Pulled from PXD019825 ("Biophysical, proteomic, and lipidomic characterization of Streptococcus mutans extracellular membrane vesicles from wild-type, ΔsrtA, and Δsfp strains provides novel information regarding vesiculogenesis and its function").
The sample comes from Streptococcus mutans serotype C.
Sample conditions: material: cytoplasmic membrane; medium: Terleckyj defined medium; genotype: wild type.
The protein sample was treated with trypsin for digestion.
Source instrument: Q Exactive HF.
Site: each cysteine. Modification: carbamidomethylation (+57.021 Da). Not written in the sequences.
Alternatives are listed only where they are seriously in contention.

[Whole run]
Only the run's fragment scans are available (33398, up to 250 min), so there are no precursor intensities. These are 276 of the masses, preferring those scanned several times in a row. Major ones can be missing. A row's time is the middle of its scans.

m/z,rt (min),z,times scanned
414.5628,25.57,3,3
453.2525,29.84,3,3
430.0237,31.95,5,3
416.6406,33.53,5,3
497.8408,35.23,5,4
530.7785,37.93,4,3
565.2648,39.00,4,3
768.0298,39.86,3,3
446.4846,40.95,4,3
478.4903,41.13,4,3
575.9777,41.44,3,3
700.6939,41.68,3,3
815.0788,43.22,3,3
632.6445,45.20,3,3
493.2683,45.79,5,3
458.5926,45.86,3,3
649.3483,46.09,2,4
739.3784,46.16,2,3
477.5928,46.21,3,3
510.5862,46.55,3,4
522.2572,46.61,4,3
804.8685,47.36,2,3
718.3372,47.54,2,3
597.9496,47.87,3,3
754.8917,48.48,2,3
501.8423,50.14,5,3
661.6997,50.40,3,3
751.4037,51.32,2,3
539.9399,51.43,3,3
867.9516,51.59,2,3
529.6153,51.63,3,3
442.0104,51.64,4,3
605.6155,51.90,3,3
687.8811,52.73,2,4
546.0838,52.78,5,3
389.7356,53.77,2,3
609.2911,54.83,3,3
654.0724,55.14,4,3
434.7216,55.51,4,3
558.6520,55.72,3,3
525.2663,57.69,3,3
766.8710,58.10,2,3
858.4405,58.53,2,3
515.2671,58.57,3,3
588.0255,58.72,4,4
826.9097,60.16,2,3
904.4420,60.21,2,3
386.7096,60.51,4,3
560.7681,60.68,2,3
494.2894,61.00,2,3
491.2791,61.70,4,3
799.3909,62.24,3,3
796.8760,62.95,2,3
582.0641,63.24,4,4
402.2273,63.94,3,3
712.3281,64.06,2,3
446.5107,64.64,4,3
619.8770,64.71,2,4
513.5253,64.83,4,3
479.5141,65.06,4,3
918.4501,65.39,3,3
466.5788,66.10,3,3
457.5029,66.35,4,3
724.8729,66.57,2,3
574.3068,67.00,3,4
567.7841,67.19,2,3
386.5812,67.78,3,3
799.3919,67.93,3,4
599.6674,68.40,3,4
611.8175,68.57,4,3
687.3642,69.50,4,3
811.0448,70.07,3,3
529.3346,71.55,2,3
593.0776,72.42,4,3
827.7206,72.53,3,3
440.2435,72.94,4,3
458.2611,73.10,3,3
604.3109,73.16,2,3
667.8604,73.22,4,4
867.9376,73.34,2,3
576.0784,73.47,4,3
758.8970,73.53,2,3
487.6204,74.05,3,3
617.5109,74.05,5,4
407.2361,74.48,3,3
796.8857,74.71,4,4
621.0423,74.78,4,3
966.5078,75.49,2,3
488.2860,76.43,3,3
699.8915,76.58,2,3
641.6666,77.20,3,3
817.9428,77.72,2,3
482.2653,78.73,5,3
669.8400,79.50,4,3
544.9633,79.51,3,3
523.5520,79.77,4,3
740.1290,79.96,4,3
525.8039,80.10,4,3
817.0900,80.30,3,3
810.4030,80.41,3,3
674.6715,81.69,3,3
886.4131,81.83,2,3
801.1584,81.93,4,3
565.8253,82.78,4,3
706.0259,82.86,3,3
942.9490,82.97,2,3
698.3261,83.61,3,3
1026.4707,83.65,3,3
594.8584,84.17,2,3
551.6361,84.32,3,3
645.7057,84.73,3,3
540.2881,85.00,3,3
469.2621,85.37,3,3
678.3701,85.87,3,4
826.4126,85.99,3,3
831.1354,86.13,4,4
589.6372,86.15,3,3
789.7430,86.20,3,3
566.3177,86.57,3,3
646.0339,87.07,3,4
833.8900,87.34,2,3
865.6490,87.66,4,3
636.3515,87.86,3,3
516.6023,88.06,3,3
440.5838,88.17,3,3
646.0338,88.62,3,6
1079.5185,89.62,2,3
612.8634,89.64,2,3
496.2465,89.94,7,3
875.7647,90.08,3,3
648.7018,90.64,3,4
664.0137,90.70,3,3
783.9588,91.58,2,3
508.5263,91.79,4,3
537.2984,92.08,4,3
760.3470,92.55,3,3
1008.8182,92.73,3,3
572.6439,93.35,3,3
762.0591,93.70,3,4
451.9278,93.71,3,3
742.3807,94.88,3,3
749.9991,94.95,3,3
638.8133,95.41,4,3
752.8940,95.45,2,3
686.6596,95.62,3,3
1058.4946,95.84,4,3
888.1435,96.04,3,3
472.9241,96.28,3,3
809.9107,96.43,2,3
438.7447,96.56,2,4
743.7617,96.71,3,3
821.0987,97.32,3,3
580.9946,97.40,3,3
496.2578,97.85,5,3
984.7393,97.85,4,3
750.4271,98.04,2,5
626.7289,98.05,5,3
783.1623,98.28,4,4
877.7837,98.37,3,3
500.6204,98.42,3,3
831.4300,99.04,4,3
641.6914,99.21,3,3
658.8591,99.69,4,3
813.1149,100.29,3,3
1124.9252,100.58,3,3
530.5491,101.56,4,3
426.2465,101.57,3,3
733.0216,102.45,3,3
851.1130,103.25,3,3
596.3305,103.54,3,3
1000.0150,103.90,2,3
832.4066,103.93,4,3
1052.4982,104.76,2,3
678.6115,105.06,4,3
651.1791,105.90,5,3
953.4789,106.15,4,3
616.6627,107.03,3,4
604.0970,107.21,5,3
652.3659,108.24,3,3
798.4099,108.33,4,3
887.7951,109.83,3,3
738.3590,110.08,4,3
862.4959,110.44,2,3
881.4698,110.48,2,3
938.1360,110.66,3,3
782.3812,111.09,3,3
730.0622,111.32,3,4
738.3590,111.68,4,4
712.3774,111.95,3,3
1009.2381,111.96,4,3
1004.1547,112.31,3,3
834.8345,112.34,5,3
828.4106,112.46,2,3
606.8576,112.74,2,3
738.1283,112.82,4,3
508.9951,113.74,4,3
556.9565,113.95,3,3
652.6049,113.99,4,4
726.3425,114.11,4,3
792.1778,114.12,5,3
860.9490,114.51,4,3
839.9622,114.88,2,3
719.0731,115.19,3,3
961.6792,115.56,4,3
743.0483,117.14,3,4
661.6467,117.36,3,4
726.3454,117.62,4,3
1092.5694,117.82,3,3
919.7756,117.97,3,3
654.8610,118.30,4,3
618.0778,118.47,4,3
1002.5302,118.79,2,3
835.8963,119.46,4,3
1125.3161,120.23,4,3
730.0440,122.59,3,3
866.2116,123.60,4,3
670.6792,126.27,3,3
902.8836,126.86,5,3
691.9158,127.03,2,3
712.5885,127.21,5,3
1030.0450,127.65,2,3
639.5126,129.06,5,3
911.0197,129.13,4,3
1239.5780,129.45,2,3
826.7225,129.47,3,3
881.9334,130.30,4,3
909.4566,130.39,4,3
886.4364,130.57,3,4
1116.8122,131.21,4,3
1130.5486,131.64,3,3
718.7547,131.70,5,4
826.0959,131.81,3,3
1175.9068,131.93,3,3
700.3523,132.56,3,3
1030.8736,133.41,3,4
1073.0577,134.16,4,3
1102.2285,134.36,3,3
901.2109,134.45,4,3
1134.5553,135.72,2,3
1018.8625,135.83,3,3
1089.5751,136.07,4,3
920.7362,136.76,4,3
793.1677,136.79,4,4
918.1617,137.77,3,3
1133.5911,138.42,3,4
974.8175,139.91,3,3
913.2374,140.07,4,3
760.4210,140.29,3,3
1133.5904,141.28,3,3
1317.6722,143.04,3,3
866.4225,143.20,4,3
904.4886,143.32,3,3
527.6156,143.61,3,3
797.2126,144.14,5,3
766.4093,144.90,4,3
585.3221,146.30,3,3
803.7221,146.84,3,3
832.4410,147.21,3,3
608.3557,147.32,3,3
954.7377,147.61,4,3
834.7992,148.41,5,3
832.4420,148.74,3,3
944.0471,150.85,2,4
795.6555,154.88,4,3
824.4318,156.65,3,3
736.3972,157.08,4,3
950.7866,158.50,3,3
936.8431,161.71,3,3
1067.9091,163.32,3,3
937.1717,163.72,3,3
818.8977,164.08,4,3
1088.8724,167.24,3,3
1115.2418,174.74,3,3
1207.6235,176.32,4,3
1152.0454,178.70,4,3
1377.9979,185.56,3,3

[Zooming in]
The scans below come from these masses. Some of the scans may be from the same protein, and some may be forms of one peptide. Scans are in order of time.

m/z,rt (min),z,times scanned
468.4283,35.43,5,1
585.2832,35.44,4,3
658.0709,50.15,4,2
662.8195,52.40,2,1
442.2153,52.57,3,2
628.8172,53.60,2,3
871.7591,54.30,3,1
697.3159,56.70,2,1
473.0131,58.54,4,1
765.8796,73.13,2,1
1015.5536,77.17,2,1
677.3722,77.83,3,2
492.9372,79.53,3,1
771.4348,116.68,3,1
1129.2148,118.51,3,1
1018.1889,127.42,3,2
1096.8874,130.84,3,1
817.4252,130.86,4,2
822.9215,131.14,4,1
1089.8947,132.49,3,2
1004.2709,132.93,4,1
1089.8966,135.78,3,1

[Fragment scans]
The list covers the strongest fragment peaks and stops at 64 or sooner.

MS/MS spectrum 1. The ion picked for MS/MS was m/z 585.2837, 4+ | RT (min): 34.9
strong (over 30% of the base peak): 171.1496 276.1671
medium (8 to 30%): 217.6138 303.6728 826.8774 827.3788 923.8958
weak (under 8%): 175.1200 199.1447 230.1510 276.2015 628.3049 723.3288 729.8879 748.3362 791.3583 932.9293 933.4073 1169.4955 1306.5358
Proposed peptide: VVEETKAHYEETRFPMDTR
ID confidence: fairly confident, 90%
Other possibilities: none
Source protein: Formate acetyltransferase (pfl, Q59934)
Explained peaks: a2 at 171.1496; y1 at 175.1200; b2 at 199.1447; internal-TK at 230.1510; y2 at 276.1671; y6-H2O at 748.3362; y12++ at 791.3583; y13++ at 826.8774; y13++ iso1 at 827.3788; y15-NH3++ at 932.9293

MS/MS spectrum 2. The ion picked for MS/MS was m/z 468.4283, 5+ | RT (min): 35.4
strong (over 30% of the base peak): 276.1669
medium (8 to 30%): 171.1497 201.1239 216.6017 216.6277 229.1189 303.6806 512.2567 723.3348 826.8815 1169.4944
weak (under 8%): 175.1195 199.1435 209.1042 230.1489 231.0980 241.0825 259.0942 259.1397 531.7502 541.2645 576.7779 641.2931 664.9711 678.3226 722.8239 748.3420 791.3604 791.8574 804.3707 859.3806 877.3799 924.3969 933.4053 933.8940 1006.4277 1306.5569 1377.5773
The same neutral mass as scan 1, at another charge and at about the same time. The peaks in common include scan 1's b2, y1, y2, y12++ and y13++.
Proposed peptide: VVEETKAHYEETRFPMDTR
ID confidence: confident, 99%
Other possibilities: none
Source protein: Formate acetyltransferase (pfl, Q59934)
Explained peaks: a2 at 171.1497; y1 at 175.1195; b2 at 199.1435; internal-VE-CO at 201.1239; internal-AH at 209.1042; internal-VE at 229.1189; internal-TK at 230.1489; internal-ET at 231.0980; internal-EE-H2O at 241.0825; internal-EE at 259.0942; y2-NH3 at 259.1397; y2 at 276.1669; y8++ at 512.2567; y9++ at 576.7779; y10++ at 641.2931; y11++ at 722.8239; y6-H2O at 748.3420; y12++ at 791.3604; y12++ iso1 at 791.8574; y13++ at 826.8815

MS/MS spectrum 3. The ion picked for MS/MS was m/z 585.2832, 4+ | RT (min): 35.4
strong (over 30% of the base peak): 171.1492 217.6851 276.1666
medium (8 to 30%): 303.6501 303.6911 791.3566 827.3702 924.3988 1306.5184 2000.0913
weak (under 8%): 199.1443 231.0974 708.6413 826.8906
Same neutral mass as scan 2, at another charge and at about the same time. Recurring here: that scan's b2, y2, y12++ and y13++.
Proposed peptide: VVEETKAHYEETRFPMDTR
ID confidence: tentative, 60%
Other possibilities: another sequence or form - tentative, 40%
Source protein: Formate acetyltransferase (pfl, Q59934), if the peptide is right
Explained peaks: a2 at 171.1492; b2 at 199.1443; internal-ET at 231.0974; y2 at 276.1666; y12++ at 791.3566; y13++ at 826.8906

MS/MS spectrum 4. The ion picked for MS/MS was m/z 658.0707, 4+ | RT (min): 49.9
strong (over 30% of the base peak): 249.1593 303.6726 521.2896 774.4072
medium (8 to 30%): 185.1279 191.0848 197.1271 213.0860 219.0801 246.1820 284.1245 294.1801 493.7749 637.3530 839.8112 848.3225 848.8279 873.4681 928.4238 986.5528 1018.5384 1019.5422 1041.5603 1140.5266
Proposed peptide: M[Oxidation]AETALKEHGYEPDPAVHEIFTK
ID confidence: tentative, 60%
Other possibilities: another sequence or form - tentative, 40%
Source protein: Formate acetyltransferase (pfl, Q59934), if the peptide is right
Explained peaks: a2 at 191.0848; b2 at 219.0801; b3-CH4SO at 284.1245; y9++ at 521.2896; y5 at 637.3530; y6 at 774.4072; y7 at 873.4681; b17++ at 928.4238; y9 at 1041.5603

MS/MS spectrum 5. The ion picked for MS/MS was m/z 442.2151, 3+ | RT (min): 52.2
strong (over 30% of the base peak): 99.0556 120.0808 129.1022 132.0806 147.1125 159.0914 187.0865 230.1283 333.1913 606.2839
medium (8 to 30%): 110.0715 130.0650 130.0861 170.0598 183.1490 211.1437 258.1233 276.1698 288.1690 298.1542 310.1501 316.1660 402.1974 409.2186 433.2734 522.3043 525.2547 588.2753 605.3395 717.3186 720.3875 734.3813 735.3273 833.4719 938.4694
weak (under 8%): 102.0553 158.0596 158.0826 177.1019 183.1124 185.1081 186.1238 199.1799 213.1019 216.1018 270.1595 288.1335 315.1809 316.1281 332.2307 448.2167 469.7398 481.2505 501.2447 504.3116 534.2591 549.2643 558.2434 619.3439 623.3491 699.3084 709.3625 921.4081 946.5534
Proposed peptide: AWEGFKGTDWK
ID confidence: confident, 99%
Other possibilities: none
Source protein: Formate acetyltransferase (pfl, Q59934)
Explained peaks: imm E at 102.0553; imm F at 120.0808; y1-H2O at 129.1022; y1-NH3 at 130.0861; y1 at 147.1125; imm W at 159.0914; y3-NH3++ at 216.1018; a2 at 230.1283; b2 at 258.1233; y2-H2O at 315.1809; y2-NH3 at 316.1660; y2 at 333.1913; internal-KGTD at 402.1974; y3 at 448.2167; y8++ at 469.7398; y9-H2O++ at 525.2547; y9++ at 534.2591; y4 at 549.2643; y5-H2O at 588.2753; y5 at 606.2839; y6 at 734.3813; y8 at 938.4694
Probable second peptide in the scan: TAHVITVPLITDATGKK (4+), giving b3 at 310.1501; y3 at 332.2307; b4 at 409.2186; y4 at 433.2734; y5 at 504.3116; b5 at 522.3043; b6 at 623.3491; y7 at 720.3875; y8 at 833.4719; y9 at 946.5534

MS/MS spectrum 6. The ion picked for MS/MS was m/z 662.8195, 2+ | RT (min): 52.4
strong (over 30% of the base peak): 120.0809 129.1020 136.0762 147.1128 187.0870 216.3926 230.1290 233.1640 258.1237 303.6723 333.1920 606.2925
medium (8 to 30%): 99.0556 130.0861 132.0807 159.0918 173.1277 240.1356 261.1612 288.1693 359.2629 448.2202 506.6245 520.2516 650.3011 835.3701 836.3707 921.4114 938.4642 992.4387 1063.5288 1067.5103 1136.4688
The same neutral mass as scan 5, in a different charge state and at about the same time. Shared peaks include scan 5's b2, y1, y2, y3, y5 and y8.
Proposed peptide: AWEGFKGTDWK
ID confidence: confident, 99%
Other possibilities: none
Source protein: Formate acetyltransferase (pfl, Q59934)
Explained peaks: imm F at 120.0809; y1-H2O at 129.1020; y1-NH3 at 130.0861; y1 at 147.1128; imm W at 159.0918; a2 at 230.1290; b2 at 258.1237; y2 at 333.1920; y3 at 448.2202; y5 at 606.2925; y8 at 938.4642; b9 at 992.4387; y9 at 1067.5103

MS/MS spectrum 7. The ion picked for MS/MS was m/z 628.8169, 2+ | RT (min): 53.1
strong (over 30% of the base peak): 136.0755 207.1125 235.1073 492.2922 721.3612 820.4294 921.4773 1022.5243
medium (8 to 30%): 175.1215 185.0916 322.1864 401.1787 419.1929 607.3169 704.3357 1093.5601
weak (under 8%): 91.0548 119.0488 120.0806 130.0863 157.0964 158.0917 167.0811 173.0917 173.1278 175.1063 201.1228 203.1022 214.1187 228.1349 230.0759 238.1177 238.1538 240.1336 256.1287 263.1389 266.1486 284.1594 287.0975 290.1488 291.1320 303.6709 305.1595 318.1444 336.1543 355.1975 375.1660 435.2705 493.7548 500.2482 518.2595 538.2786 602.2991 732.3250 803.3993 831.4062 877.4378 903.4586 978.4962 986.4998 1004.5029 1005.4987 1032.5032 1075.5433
Proposed peptide: YATTVNDGIFR
ID confidence: confident, 99%
Other possibilities: none
Source protein: Formate acetyltransferase (pfl, Q59934)
Explained peaks: imm F at 120.0806; imm Y at 136.0755; y1-NH3 at 158.0917; internal-AT at 173.0917; internal-TV-CO at 173.1278; internal-TT-CO at 175.1063; internal-TT-H2O at 185.0916; internal-TV at 201.1228; internal-TT at 203.1022; a2 at 207.1125; internal-VN at 214.1187; internal-ND at 230.0759; b2 at 235.1073; internal-NDG at 287.0975; y2-NH3 at 305.1595; b3-H2O at 318.1444; y2 at 322.1864; b3 at 336.1543; b4-H2O at 419.1929; y3 at 435.2705; y4 at 492.2922; b5-H2O at 518.2595; y10-H2O++ at 538.2786; y5 at 607.3169; y6-NH3 at 704.3357; y6 at 721.3612; y7-NH3 at 803.3993; y7 at 820.4294; y8-H2O at 903.4586; y8 at 921.4773; y9-NH3 at 1005.4987; y9 at 1022.5243; y10-H2O at 1075.5433; y10 at 1093.5601

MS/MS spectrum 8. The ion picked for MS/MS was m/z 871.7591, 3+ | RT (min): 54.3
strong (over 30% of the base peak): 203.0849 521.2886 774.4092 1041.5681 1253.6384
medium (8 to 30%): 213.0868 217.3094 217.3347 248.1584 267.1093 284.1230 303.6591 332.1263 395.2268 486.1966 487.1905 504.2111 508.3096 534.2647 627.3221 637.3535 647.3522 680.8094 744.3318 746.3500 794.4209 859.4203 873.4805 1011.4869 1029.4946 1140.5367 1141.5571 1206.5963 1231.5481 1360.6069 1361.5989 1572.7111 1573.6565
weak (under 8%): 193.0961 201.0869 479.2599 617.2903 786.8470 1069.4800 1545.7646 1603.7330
Proposed peptide: MAETALKEHGYEPDPAVHEIFTK
ID confidence: confident, 99%
Other possibilities: none
Source protein: Formate acetyltransferase (pfl, Q59934)
Explained peaks: internal-AE at 201.0869; b2 at 203.0849; internal-PD at 213.0868; y2 at 248.1584; internal-EH at 267.1093; internal-DPA at 284.1230; b3 at 332.1263; y3 at 395.2268; internal-VHEI at 479.2599; b5-H2O at 486.1966; internal-EHGY at 487.1905; b5 at 504.2111; y4 at 508.3096; y9++ at 521.2886; internal-PAVHE at 534.2647; b6 at 617.2903; y11++ at 627.3221; y5 at 637.3535; internal-PAVHEI at 647.3522; b12++ at 680.8094; y6 at 774.4092; b14++ at 786.8470; y7 at 873.4805; b9 at 1011.4869; y9 at 1041.5681; y20++ at 1141.5571; b11 at 1231.5481; y11 at 1253.6384; b12 at 1360.6069; b12 iso1 at 1361.5989; y13 at 1545.7646; b14 at 1572.7111

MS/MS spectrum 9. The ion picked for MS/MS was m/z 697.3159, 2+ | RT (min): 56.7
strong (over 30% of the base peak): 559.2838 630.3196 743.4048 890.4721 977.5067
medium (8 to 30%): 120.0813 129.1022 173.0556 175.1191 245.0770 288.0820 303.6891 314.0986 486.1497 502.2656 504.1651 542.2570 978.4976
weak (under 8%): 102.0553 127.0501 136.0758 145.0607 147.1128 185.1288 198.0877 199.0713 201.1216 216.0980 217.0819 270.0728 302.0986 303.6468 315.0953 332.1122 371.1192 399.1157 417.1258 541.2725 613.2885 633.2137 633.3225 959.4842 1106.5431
Proposed peptide: DGDESFLAGPTER
ID confidence: confident, 99%
Other possibilities: none
Source protein: Formate acetyltransferase (pfl, Q59934)
Explained peaks: imm E at 102.0553; imm F at 120.0813; a2 at 145.0607; b2 at 173.0556; y1 at 175.1191; internal-LA at 185.1288; internal-ES-H2O at 199.0713; internal-ES at 217.0819; internal-DE at 245.0770; b3-H2O at 270.0728; b3 at 288.0820; internal-GDE at 302.0986; b4-H2O at 399.1157; b4 at 417.1258; b5-H2O at 486.1497; y4 at 502.2656; y5-H2O at 541.2725; y5-NH3 at 542.2570; y5 at 559.2838; y6-NH3 at 613.2885; y6 at 630.3196; b6-H2O at 633.2137; y7 at 743.4048; y8 at 890.4721; y9 at 977.5067; y10 at 1106.5431

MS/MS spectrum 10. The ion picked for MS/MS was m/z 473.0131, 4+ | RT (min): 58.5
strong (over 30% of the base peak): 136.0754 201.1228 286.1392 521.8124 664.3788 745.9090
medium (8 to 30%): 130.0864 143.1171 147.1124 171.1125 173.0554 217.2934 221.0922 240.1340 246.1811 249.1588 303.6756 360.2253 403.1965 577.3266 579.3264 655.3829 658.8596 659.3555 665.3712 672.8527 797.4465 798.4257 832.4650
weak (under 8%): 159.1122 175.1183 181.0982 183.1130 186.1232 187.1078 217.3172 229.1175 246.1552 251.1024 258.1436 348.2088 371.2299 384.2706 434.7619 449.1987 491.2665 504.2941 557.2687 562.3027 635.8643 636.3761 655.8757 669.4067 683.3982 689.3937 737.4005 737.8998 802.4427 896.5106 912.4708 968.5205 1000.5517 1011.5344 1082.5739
Proposed peptide: LGDLYGLDVRKPAMNVK
ID confidence: confident, 99%
Other possibilities: none
Source protein: Formate acetyltransferase (pfl, Q59934)
Explained peaks: y1-NH3 at 130.0864; imm Y at 136.0754; a2 at 143.1171; y1 at 147.1124; b2 at 171.1125; internal-GD at 173.0554; internal-DL-CO at 201.1228; internal-YG at 221.0922; internal-DL at 229.1175; y2 at 246.1811; a3 at 258.1436; b3 at 286.1392; y9+++ at 348.2088; y3 at 360.2253; internal-VRK at 384.2706; internal-GDLY at 449.1987; y4 at 491.2665; y9++ at 521.8124; y5 at 562.3027; y10++ at 579.3264; y11++ at 635.8643; y12-H2O++ at 655.3829; y12-NH3++ at 655.8757; y6 at 659.3555; b12++ at 664.3788; y13-NH3++ at 737.4005; y13-NH3++ iso1 at 737.8998; y13++ at 745.9090; y14++ at 802.4427

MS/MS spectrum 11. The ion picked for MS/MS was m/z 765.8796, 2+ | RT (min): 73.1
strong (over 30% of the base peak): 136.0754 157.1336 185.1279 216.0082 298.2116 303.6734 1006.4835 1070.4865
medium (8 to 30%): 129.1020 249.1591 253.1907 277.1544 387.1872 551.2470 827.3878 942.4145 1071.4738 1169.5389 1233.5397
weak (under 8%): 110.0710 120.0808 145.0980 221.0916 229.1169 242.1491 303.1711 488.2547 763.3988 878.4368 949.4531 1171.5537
Proposed peptide: LALYGADYLM[Oxidation]QEK
ID confidence: confident, 99%
Other possibilities: none
Source protein: Formate acetyltransferase (pfl, Q59934)
Explained peaks: y1-H2O at 129.1020; imm Y at 136.0754; a2 at 157.1336; b2 at 185.1279; internal-YG at 221.0916; internal-LY-CO at 249.1591; internal-LY at 277.1544; b3 at 298.2116; y3-NH3 at 387.1872; y4 at 551.2470; y6-CH4SO at 763.3988; y6 at 827.3878; y7 at 942.4145; y8-CH4SO at 949.4531; y9-CH4SO at 1006.4835; y9 at 1070.4865; y10-CH4SO at 1169.5389; y10 at 1233.5397

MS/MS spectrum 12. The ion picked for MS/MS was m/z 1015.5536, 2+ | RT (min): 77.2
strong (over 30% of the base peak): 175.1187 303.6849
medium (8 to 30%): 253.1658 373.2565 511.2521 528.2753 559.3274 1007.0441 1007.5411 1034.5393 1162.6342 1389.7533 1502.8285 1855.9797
Proposed peptide: LREEINLQYQALGEVVR
ID confidence: fairly confident, 90%
Other possibilities: none
Source protein: Formate acetyltransferase (pfl, Q59934)
Explained peaks: y1 at 175.1187; b2-NH3 at 253.1658; y3 at 373.2565; b4-NH3 at 511.2521; b4 at 528.2753; y5 at 559.3274; precursor-NH3++ at 1007.0441; precursor-NH3++ iso1 at 1007.5411; y10 at 1162.6342; y12 at 1389.7533; y13 at 1502.8285; b16 at 1855.9797

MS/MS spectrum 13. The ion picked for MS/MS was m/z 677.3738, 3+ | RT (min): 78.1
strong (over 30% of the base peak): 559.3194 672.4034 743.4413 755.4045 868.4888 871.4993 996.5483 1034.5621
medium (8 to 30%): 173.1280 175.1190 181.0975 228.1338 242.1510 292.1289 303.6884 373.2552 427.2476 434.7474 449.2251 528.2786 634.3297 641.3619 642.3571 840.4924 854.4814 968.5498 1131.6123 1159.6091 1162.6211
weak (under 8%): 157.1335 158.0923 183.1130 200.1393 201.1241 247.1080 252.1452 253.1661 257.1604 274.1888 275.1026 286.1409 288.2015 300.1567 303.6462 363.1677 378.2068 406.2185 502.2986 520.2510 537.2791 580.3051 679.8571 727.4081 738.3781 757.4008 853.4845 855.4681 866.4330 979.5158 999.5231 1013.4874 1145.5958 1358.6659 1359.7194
The same neutral mass as scan 12, in a different charge state. The peaks in common include that scan's b4, y1, y3, y5 and y10.
Proposed peptide: LREEINLQYQALGEVVR
ID confidence: confident, 99%
Other possibilities: none
Source protein: Formate acetyltransferase (pfl, Q59934)
Explained peaks: y1-NH3 at 158.0923; y1 at 175.1190; internal-IN-CO at 200.1393; internal-IN at 228.1338; internal-LQ at 242.1510; b2-NH3 at 253.1661; y2-NH3 at 257.1604; y2 at 274.1888; internal-GEV at 286.1409; internal-QY at 292.1289; internal-LGE at 300.1567; internal-YQA at 363.1677; y3 at 373.2552; b6++ at 378.2068; y8-H2O++ at 427.2476; b7++ at 434.7474; y4 at 502.2986; b4 at 528.2786; y5 at 559.3194; b9++ at 580.3051; b5 at 641.3619; y6 at 672.4034; b11++ at 679.8571; a6 at 727.4081; b6-NH3 at 738.3781; y7 at 743.4413; b6 at 755.4045; a7 at 840.4924; y8-H2O at 853.4845; b7 at 868.4888; y8 at 871.4993; a8 at 968.5498; b8-NH3 at 979.5158; b8 at 996.5483; y9 at 1034.5621; a9 at 1131.6123; y10-NH3 at 1145.5958; b9 at 1159.6091; y10 at 1162.6211

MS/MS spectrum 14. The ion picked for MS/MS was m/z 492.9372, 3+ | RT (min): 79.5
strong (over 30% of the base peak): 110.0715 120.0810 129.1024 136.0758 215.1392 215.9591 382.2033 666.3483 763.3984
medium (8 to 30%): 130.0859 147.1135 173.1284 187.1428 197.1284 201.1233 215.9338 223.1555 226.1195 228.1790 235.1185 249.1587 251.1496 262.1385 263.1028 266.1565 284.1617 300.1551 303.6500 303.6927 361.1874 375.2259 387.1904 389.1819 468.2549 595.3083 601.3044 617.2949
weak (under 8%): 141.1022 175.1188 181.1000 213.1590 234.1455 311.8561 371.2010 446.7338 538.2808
Proposed peptide: ITSIADIPAGYIDK
ID confidence: confident, 99%
Other possibilities: none
Source protein: Formate acetyltransferase (pfl, Q59934)
Explained peaks: y1-H2O at 129.1024; y1-NH3 at 130.0859; imm Y at 136.0758; y1 at 147.1135; internal-SI-CO at 173.1284; a2 at 187.1428; b2-H2O at 197.1284; internal-SI at 201.1233; b2 at 215.1392; internal-PAG at 226.1195; y2 at 262.1385; b3-H2O at 284.1617; internal-IAD at 300.1551; y3 at 375.2259; y7++ at 382.2033; internal-SIAD at 387.1904; internal-PAGY at 389.1819; y4 at 538.2808; y5 at 595.3083; internal-PAGYID at 617.2949; y6 at 666.3483; y7 at 763.3984

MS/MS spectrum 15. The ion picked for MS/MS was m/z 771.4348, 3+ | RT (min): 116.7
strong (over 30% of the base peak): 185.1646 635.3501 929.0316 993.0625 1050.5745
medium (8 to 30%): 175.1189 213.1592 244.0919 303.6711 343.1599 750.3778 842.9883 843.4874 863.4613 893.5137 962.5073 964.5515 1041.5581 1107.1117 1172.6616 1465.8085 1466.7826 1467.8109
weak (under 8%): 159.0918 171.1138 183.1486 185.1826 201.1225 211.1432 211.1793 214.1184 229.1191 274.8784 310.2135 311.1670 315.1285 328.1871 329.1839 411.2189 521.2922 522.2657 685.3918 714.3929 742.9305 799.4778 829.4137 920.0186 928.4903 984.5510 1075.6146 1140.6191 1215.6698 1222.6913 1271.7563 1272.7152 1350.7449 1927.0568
Proposed peptide: VIN[Deamidated]GAATSLGRVPIVLDIFAER
ID confidence: confident, 99%
Other possibilities: none
Source protein: Formate acetyltransferase (pfl, Q59934)
Explained peaks: internal-LG at 171.1138; y1 at 175.1189; internal-PI-CO at 183.1486; a2 at 185.1646; internal-SL at 201.1225; internal-PI at 211.1432; b2 at 213.1592; internal-IN[Deamidated] at 229.1191; internal-N[Deamidated]GA at 244.0919; internal-VPI at 310.2135; internal-N[Deamidated]GAA at 315.1285; b3 at 328.1871; b11++ at 521.2922; y4 at 522.2657; y5 at 635.3501; y13++ at 742.9305; y6 at 750.3778; y14++ at 799.4778; y15++ at 842.9883; y15++ iso1 at 843.4874; y7 at 863.4613; y16++ at 893.5137; y17-H2O++ at 920.0186; y17++ at 929.0316; y18++ at 964.5515; y19-NH3++ at 984.5510; y19++ at 993.0625; b11 at 1041.5581; y20++ at 1050.5745; y9 at 1075.6146; y21++ at 1107.1117; y10 at 1172.6616

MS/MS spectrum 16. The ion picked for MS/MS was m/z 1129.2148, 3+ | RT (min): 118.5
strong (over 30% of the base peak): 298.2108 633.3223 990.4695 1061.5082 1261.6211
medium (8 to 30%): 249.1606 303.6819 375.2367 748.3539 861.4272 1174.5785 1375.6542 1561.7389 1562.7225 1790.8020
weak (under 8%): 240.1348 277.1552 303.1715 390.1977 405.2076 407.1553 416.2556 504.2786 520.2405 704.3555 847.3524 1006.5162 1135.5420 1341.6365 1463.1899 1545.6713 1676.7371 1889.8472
Proposed peptide: LALYGADYLMQEKVNDWNSIAEIDEESIR
ID confidence: confident, 99%
Other possibilities: none
Source protein: Formate acetyltransferase (pfl, Q59934)
Explained peaks: internal-LY-CO at 249.1606; internal-LY at 277.1552; b3 at 298.2108; y3 at 375.2367; internal-YGAD at 407.1553; y4 at 504.2786; y5 at 633.3223; b7 at 704.3555; y6 at 748.3539; y7 at 861.4272; y8 at 990.4695; y9 at 1061.5082; y10 at 1174.5785; y11 at 1261.6211; y22++ at 1341.6365; y12 at 1375.6542; y25++ at 1463.1899; y13 at 1561.7389; y15 at 1790.8020

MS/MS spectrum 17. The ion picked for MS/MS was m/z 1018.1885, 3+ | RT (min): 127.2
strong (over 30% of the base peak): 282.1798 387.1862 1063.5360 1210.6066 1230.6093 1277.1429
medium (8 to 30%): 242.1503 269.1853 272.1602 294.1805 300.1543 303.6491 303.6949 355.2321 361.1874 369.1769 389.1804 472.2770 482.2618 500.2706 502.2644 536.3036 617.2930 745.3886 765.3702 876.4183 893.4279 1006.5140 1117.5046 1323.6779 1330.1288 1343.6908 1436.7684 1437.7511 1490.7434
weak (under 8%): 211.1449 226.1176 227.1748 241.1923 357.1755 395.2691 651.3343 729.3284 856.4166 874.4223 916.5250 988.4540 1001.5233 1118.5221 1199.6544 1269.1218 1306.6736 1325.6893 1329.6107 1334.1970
Proposed peptide: SIADIPAGYIDKENELIFGIQNDELFK
ID confidence: confident, 99%
Other possibilities: none
Source protein: Formate acetyltransferase (pfl, Q59934)
Explained peaks: internal-IP at 211.1449; internal-PAG at 226.1176; internal-LI at 227.1748; internal-IQ at 242.1503; b3 at 272.1602; internal-IPA at 282.1798; y2 at 294.1805; internal-IAD at 300.1543; internal-NEL at 357.1755; b4-H2O at 369.1769; b4 at 387.1862; internal-PAGY at 389.1804; a5 at 472.2770; b5-H2O at 482.2618; b5 at 500.2706; internal-PAGYI at 502.2644; y4 at 536.3036; internal-PAGYID at 617.2930; y5 at 651.3343; y6 at 765.3702; b16-H2O++ at 856.4166; y7-NH3 at 876.4183; y7 at 893.4279; b10 at 1001.5233; y8 at 1006.5140; y9 at 1063.5360; y10 at 1210.6066; y22++ at 1277.1429; y11-NH3 at 1306.6736; y11 at 1323.6779; y12 at 1436.7684

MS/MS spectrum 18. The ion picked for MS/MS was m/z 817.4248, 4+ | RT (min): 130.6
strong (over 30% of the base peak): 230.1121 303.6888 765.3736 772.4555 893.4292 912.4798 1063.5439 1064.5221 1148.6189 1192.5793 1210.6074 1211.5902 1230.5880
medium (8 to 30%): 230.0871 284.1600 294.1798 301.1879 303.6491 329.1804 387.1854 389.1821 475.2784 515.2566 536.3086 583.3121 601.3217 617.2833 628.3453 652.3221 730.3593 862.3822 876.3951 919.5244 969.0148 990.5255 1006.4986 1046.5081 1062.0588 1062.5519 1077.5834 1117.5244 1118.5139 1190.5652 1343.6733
Against scan 17, the neutral mass is about 214.13 Da heavier. The peaks in common include that scan's y2, y4, y6, y7, y9 and y10. Moved by the same mass: scan 17's b4 to 601.3217 (b6 here).
Proposed peptide: ITSIADIPAGYIDKENELIFGIQNDELFK
ID confidence: fairly confident, 90%
Other possibilities: none
Source protein: Formate acetyltransferase (pfl, Q59934)
Explained peaks: b3-H2O at 284.1600; y2 at 294.1798; internal-SIAD at 387.1854; internal-PAGY at 389.1821; y4 at 536.3086; b6-H2O at 583.3121; b6 at 601.3217; y6 at 765.3736; y7-NH3 at 876.3951; y7 at 893.4292; y16++ at 969.0148; y9-NH3 at 1046.5081; y9 at 1063.5439; y10-H2O at 1192.5793; y10 at 1210.6074

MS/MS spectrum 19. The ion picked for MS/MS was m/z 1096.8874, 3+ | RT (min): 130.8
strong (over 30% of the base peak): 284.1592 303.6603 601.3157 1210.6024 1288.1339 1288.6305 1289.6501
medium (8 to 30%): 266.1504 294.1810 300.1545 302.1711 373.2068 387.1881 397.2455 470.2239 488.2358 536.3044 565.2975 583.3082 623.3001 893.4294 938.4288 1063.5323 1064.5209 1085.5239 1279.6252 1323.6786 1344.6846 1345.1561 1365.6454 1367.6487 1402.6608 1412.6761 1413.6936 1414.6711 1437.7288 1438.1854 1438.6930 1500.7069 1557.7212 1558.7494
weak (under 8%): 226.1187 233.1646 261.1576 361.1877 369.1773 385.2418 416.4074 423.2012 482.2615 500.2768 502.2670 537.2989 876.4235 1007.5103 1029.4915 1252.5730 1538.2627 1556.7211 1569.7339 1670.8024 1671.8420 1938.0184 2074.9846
Proposed peptide: ITSIADIPAGYIDKENELIFGIQNDELFK plus a sodium ion in place of a proton (+21.982 Da), site not determined
ID confidence: tentative, 40%
Other possibilities: another sequence or form - tentative, 60%
Source protein: Formate acetyltransferase (pfl, Q59934), if the peptide is right
Explained peaks: internal-PAG at 226.1187; b3-H2O at 284.1592; y2 at 294.1810; internal-IAD at 300.1545; b3 at 302.1711; internal-TSIA at 373.2068; internal-SIAD at 387.1881; b4-H2O at 397.2455; internal-PAGYI at 502.2670; y4 at 536.3044; b6-H2O at 583.3082; b6 at 601.3157; y7 at 893.4294; y9 at 1063.5323; y18-NH3++ at 1085.5239; y10 at 1210.6024; y22-NH3++ at 1279.6252; y22++ at 1288.1339; y22++ iso1 at 1288.6305; y11 at 1323.6786; y23++ at 1344.6846; y25++ at 1437.7288

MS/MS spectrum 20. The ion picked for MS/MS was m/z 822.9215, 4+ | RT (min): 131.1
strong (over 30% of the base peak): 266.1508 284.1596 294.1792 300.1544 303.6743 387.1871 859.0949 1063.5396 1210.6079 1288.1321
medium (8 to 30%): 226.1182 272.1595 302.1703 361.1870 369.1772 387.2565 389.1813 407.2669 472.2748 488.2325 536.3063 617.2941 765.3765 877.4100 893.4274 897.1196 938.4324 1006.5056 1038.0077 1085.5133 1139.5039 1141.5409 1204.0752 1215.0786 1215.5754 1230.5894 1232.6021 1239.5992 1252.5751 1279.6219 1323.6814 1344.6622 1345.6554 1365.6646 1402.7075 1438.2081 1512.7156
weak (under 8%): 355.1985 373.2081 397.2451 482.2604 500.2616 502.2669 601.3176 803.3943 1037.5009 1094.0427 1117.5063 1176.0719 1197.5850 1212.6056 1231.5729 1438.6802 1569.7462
Against scan 18, the neutral mass is about 21.99 Da heavier. Shared peaks include that scan's b6, y2, y4, y6, y7, y9 and y10.
Proposed peptide: ITSIADIPAGYIDKENELIFGIQNDELFK, carrying a sodium ion in place of a proton (+21.982 Da) at an undetermined site
ID confidence: fairly confident, 90%
Other possibilities: none
Source protein: Formate acetyltransferase (pfl, Q59934)
Explained peaks: internal-PAG at 226.1182; internal-SIA at 272.1595; b3-H2O at 284.1596; y2 at 294.1792; internal-IAD at 300.1544; b3 at 302.1703; internal-TSIA at 373.2081; internal-SIAD at 387.1871; internal-PAGY at 389.1813; b4-H2O at 397.2451; y3 at 407.2669; internal-PAGYI at 502.2669; y4 at 536.3063; b6 at 601.3176; y6 at 765.3765; y22+++ at 859.0949; y7 at 893.4274; y8 at 1006.5056; y17++ at 1037.5009; y17++ iso1 at 1038.0077; y9 at 1063.5396; y18-NH3++ at 1085.5133; y18++ at 1094.0427; y20++ at 1204.0752; y10 at 1210.6079; y21-H2O++ at 1230.5894; y21++ at 1239.5992; y22-NH3++ at 1279.6219; y22++ at 1288.1321; y11 at 1323.6814; y23++ at 1344.6622

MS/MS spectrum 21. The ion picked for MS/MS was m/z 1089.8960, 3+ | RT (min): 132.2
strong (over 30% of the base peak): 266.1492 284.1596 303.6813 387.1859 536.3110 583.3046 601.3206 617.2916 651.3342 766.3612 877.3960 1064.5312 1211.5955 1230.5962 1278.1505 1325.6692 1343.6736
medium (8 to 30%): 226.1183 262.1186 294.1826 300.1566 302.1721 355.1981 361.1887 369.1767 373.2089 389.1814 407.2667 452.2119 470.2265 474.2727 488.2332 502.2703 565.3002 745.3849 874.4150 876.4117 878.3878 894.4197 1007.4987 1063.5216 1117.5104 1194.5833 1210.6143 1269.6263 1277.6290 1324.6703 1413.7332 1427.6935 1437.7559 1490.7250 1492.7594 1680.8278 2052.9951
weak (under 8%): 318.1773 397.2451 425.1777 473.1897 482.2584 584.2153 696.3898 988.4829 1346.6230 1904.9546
Relative to scan 18, this peptide measures about 1.00 Da heavier. The peaks in common include that scan's b6, y2 and y4. Moved by the same mass: scan 18's y6 to 766.3612, y7 to 894.4197, y9 to 1064.5312, y10 to 1211.5955.
Proposed peptide: ITSIADIPAGYIDKENELIFGIQN[Deamidated]DELFK
ID confidence: confident, 98%
Other possibilities: none
Source protein: Formate acetyltransferase (pfl, Q59934)
Explained peaks: internal-PAG at 226.1183; b3-H2O at 284.1596; y2 at 294.1826; internal-IAD at 300.1566; b3 at 302.1721; internal-TSIA at 373.2089; internal-SIAD at 387.1859; internal-PAGY at 389.1814; b4-H2O at 397.2451; y3 at 407.2667; internal-N[Deamidated]DEL at 473.1897; y4 at 536.3110; b6-H2O at 583.3046; b6 at 601.3206; internal-PAGYID at 617.2916; y5 at 651.3342; b7-H2O at 696.3898; y6 at 766.3612; y7-H2O at 876.4117; y7-NH3 at 877.3960; y7 at 894.4197; y8 at 1007.4987; y9 at 1064.5312; y10-NH3 at 1194.5833; y10 at 1211.5955; y22++ at 1277.6290; y11 at 1324.6703; y23-NH3++ at 1325.6692; y12 at 1437.7559; y14 at 1680.8278; y17 at 2052.9951

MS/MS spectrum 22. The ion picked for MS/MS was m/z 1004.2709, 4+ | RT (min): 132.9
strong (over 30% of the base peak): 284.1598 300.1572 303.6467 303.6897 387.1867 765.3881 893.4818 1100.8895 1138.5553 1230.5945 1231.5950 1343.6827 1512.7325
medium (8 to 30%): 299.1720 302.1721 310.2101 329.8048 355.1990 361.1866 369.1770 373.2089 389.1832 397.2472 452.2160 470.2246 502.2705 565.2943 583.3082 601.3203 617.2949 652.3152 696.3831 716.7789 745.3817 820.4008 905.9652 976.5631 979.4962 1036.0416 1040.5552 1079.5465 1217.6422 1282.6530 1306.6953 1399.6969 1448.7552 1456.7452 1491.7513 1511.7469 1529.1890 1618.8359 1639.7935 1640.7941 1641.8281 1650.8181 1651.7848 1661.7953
Relative to scan 21, this peptide measures about 746.39 Da heavier. The peaks in common include that scan's b3 and b6. Moved by the same mass, divided by the ion's charge: that scan's y2 to 1040.5552 (y8 here), y6 to 1512.7325 (y12 here), y7 to 1640.7941 (y13 here), y22++ to 1650.8181 (y28++ here).
Proposed peptide: ITSIADIPAGYIDKENELIFGIQN[Deamidated]DELFKLNFM[Oxidation]PK
ID confidence: tentative, 60%
Other possibilities: ITSIADIPAGYIDKENELIFGIQ[Deamidated]NDELFKLNFM[Oxidation]PK - doubtful, 25%; another sequence or form - doubtful, 15%
The fragments leave the site open.
Source protein: Formate acetyltransferase (pfl, Q59934), if the peptide is right
Explained peaks for the leading candidate: b3-H2O at 284.1598; internal-GIQ at 299.1720; internal-IAD at 300.1572; b3 at 302.1721; internal-TSIA at 373.2089; internal-SIAD at 387.1867; internal-PAGY at 389.1832; b4-H2O at 397.2472; internal-PAGYI at 502.2705; b6-H2O at 583.3082; b6 at 601.3203; internal-PAGYID at 617.2949; y5 at 652.3152; b7-H2O at 696.3831; y6 at 765.3881; y7 at 893.4818; y15++ at 905.9652; y8-CH4SO at 976.5631; y16++ at 979.4962; y17++ at 1036.0416; y8 at 1040.5552; y28+++ at 1100.8895; y24++ at 1456.7452; y12 at 1512.7325; y28-CH4SO++ at 1618.8359; y13 at 1640.7941; y28-H2O++ at 1641.8281; y28++ at 1650.8181

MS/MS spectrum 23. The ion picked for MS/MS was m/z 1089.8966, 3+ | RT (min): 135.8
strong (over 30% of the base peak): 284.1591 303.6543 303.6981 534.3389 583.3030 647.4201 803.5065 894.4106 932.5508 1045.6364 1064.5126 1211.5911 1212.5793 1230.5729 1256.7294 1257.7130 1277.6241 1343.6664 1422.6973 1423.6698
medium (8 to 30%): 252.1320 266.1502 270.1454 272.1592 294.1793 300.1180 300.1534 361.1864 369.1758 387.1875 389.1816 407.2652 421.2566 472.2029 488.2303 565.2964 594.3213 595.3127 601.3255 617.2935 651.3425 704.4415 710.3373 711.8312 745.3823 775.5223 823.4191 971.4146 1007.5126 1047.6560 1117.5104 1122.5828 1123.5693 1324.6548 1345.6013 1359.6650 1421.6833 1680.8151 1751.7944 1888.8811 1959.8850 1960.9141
The same precursor as scan 21, but 4 min later. The peaks in common include that scan's y5, y7, y8, y9, y10, y11, y14 and y22++.
Proposed peptide: ITSIADIPAGYIDKENELIFGIQN[Deamidated]DELFK
ID confidence: leaning, 70%
Other possibilities: ITSIADIPAGYIDKENELIFGIQ[Deamidated]NDELFK - doubtful, 20%
The fragments leave the site open.
Source protein: Formate acetyltransferase (pfl, Q59934)
Explained peaks for the leading candidate: internal-SIA at 272.1592; b3-H2O at 284.1591; y2 at 294.1793; internal-IAD at 300.1534; internal-SIAD at 387.1875; internal-PAGY at 389.1816; y3 at 407.2652; internal-IQN[Deamidated]D at 472.2029; b6-H2O at 583.3030; b6 at 601.3255; internal-PAGYID at 617.2935; y5 at 651.3425; y7 at 894.4106; y8 at 1007.5126; y9 at 1064.5126; b21-NH3++ at 1122.5828; y10 at 1211.5911; y22++ at 1277.6241; y11 at 1324.6548; b26-NH3++ at 1422.6973; y14 at 1680.8151

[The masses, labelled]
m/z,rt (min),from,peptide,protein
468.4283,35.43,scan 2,VVEETKAHYEETRFPMDTR,pfl
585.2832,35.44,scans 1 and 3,VVEETKAHYEETRFPMDTR,pfl
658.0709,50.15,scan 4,M[Oxidation]AETALKEHGYEPDPAVHEIFTK (uncertain),"pfl, if the peptide is right"
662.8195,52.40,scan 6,AWEGFKGTDWK,pfl
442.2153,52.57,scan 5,AWEGFKGTDWK,pfl
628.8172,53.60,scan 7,YATTVNDGIFR,pfl
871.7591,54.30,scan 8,MAETALKEHGYEPDPAVHEIFTK,pfl
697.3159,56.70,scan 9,DGDESFLAGPTER,pfl
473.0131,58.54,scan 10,LGDLYGLDVRKPAMNVK,pfl
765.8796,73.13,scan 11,LALYGADYLM[Oxidation]QEK,pfl
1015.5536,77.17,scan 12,LREEINLQYQALGEVVR,pfl
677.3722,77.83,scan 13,LREEINLQYQALGEVVR,pfl
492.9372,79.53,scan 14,ITSIADIPAGYIDK,pfl
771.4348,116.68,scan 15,VIN[Deamidated]GAATSLGRVPIVLDIFAER,pfl
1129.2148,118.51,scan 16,LALYGADYLMQEKVNDWNSIAEIDEESIR,pfl
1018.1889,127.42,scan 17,SIADIPAGYIDKENELIFGIQNDELFK,pfl
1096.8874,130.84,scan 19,ITSIADIPAGYIDKENELIFGIQNDELFK + a sodium ion in place of a proton (+21.982 Da) (site open) (only a guess),"pfl, if the peptide is right"
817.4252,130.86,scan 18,ITSIADIPAGYIDKENELIFGIQNDELFK,pfl
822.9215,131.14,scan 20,"ITSIADIPAGYIDKENELIFGIQNDELFK plus a sodium ion in place of a proton (+21.982 Da), site not determined",pfl
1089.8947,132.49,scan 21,ITSIADIPAGYIDKENELIFGIQN[Deamidated]DELFK,pfl
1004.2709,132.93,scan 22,ITSIADIPAGYIDKENELIFGIQN[Deamidated]DELFKLNFM[Oxidation]PK (uncertain),"pfl, if the peptide is right"
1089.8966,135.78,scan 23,ITSIADIPAGYIDKENELIFGIQN[Deamidated]DELFK (site uncertain),pfl

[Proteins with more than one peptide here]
- Scans 1, 2, 5, 6, 7, 8, 9, 10, 11, 12, 13, 14, 15, 16, 17, 18, 20, 21 and 23: 13 peptides of Formate acetyltransferase (pfl, Q59934). These scans cover residues 14-24, 41-53, 60-107, 118-151, 185-247 and 263-284 of its 775 residues. Scans 3, 4, 19 and 22 may belong here too.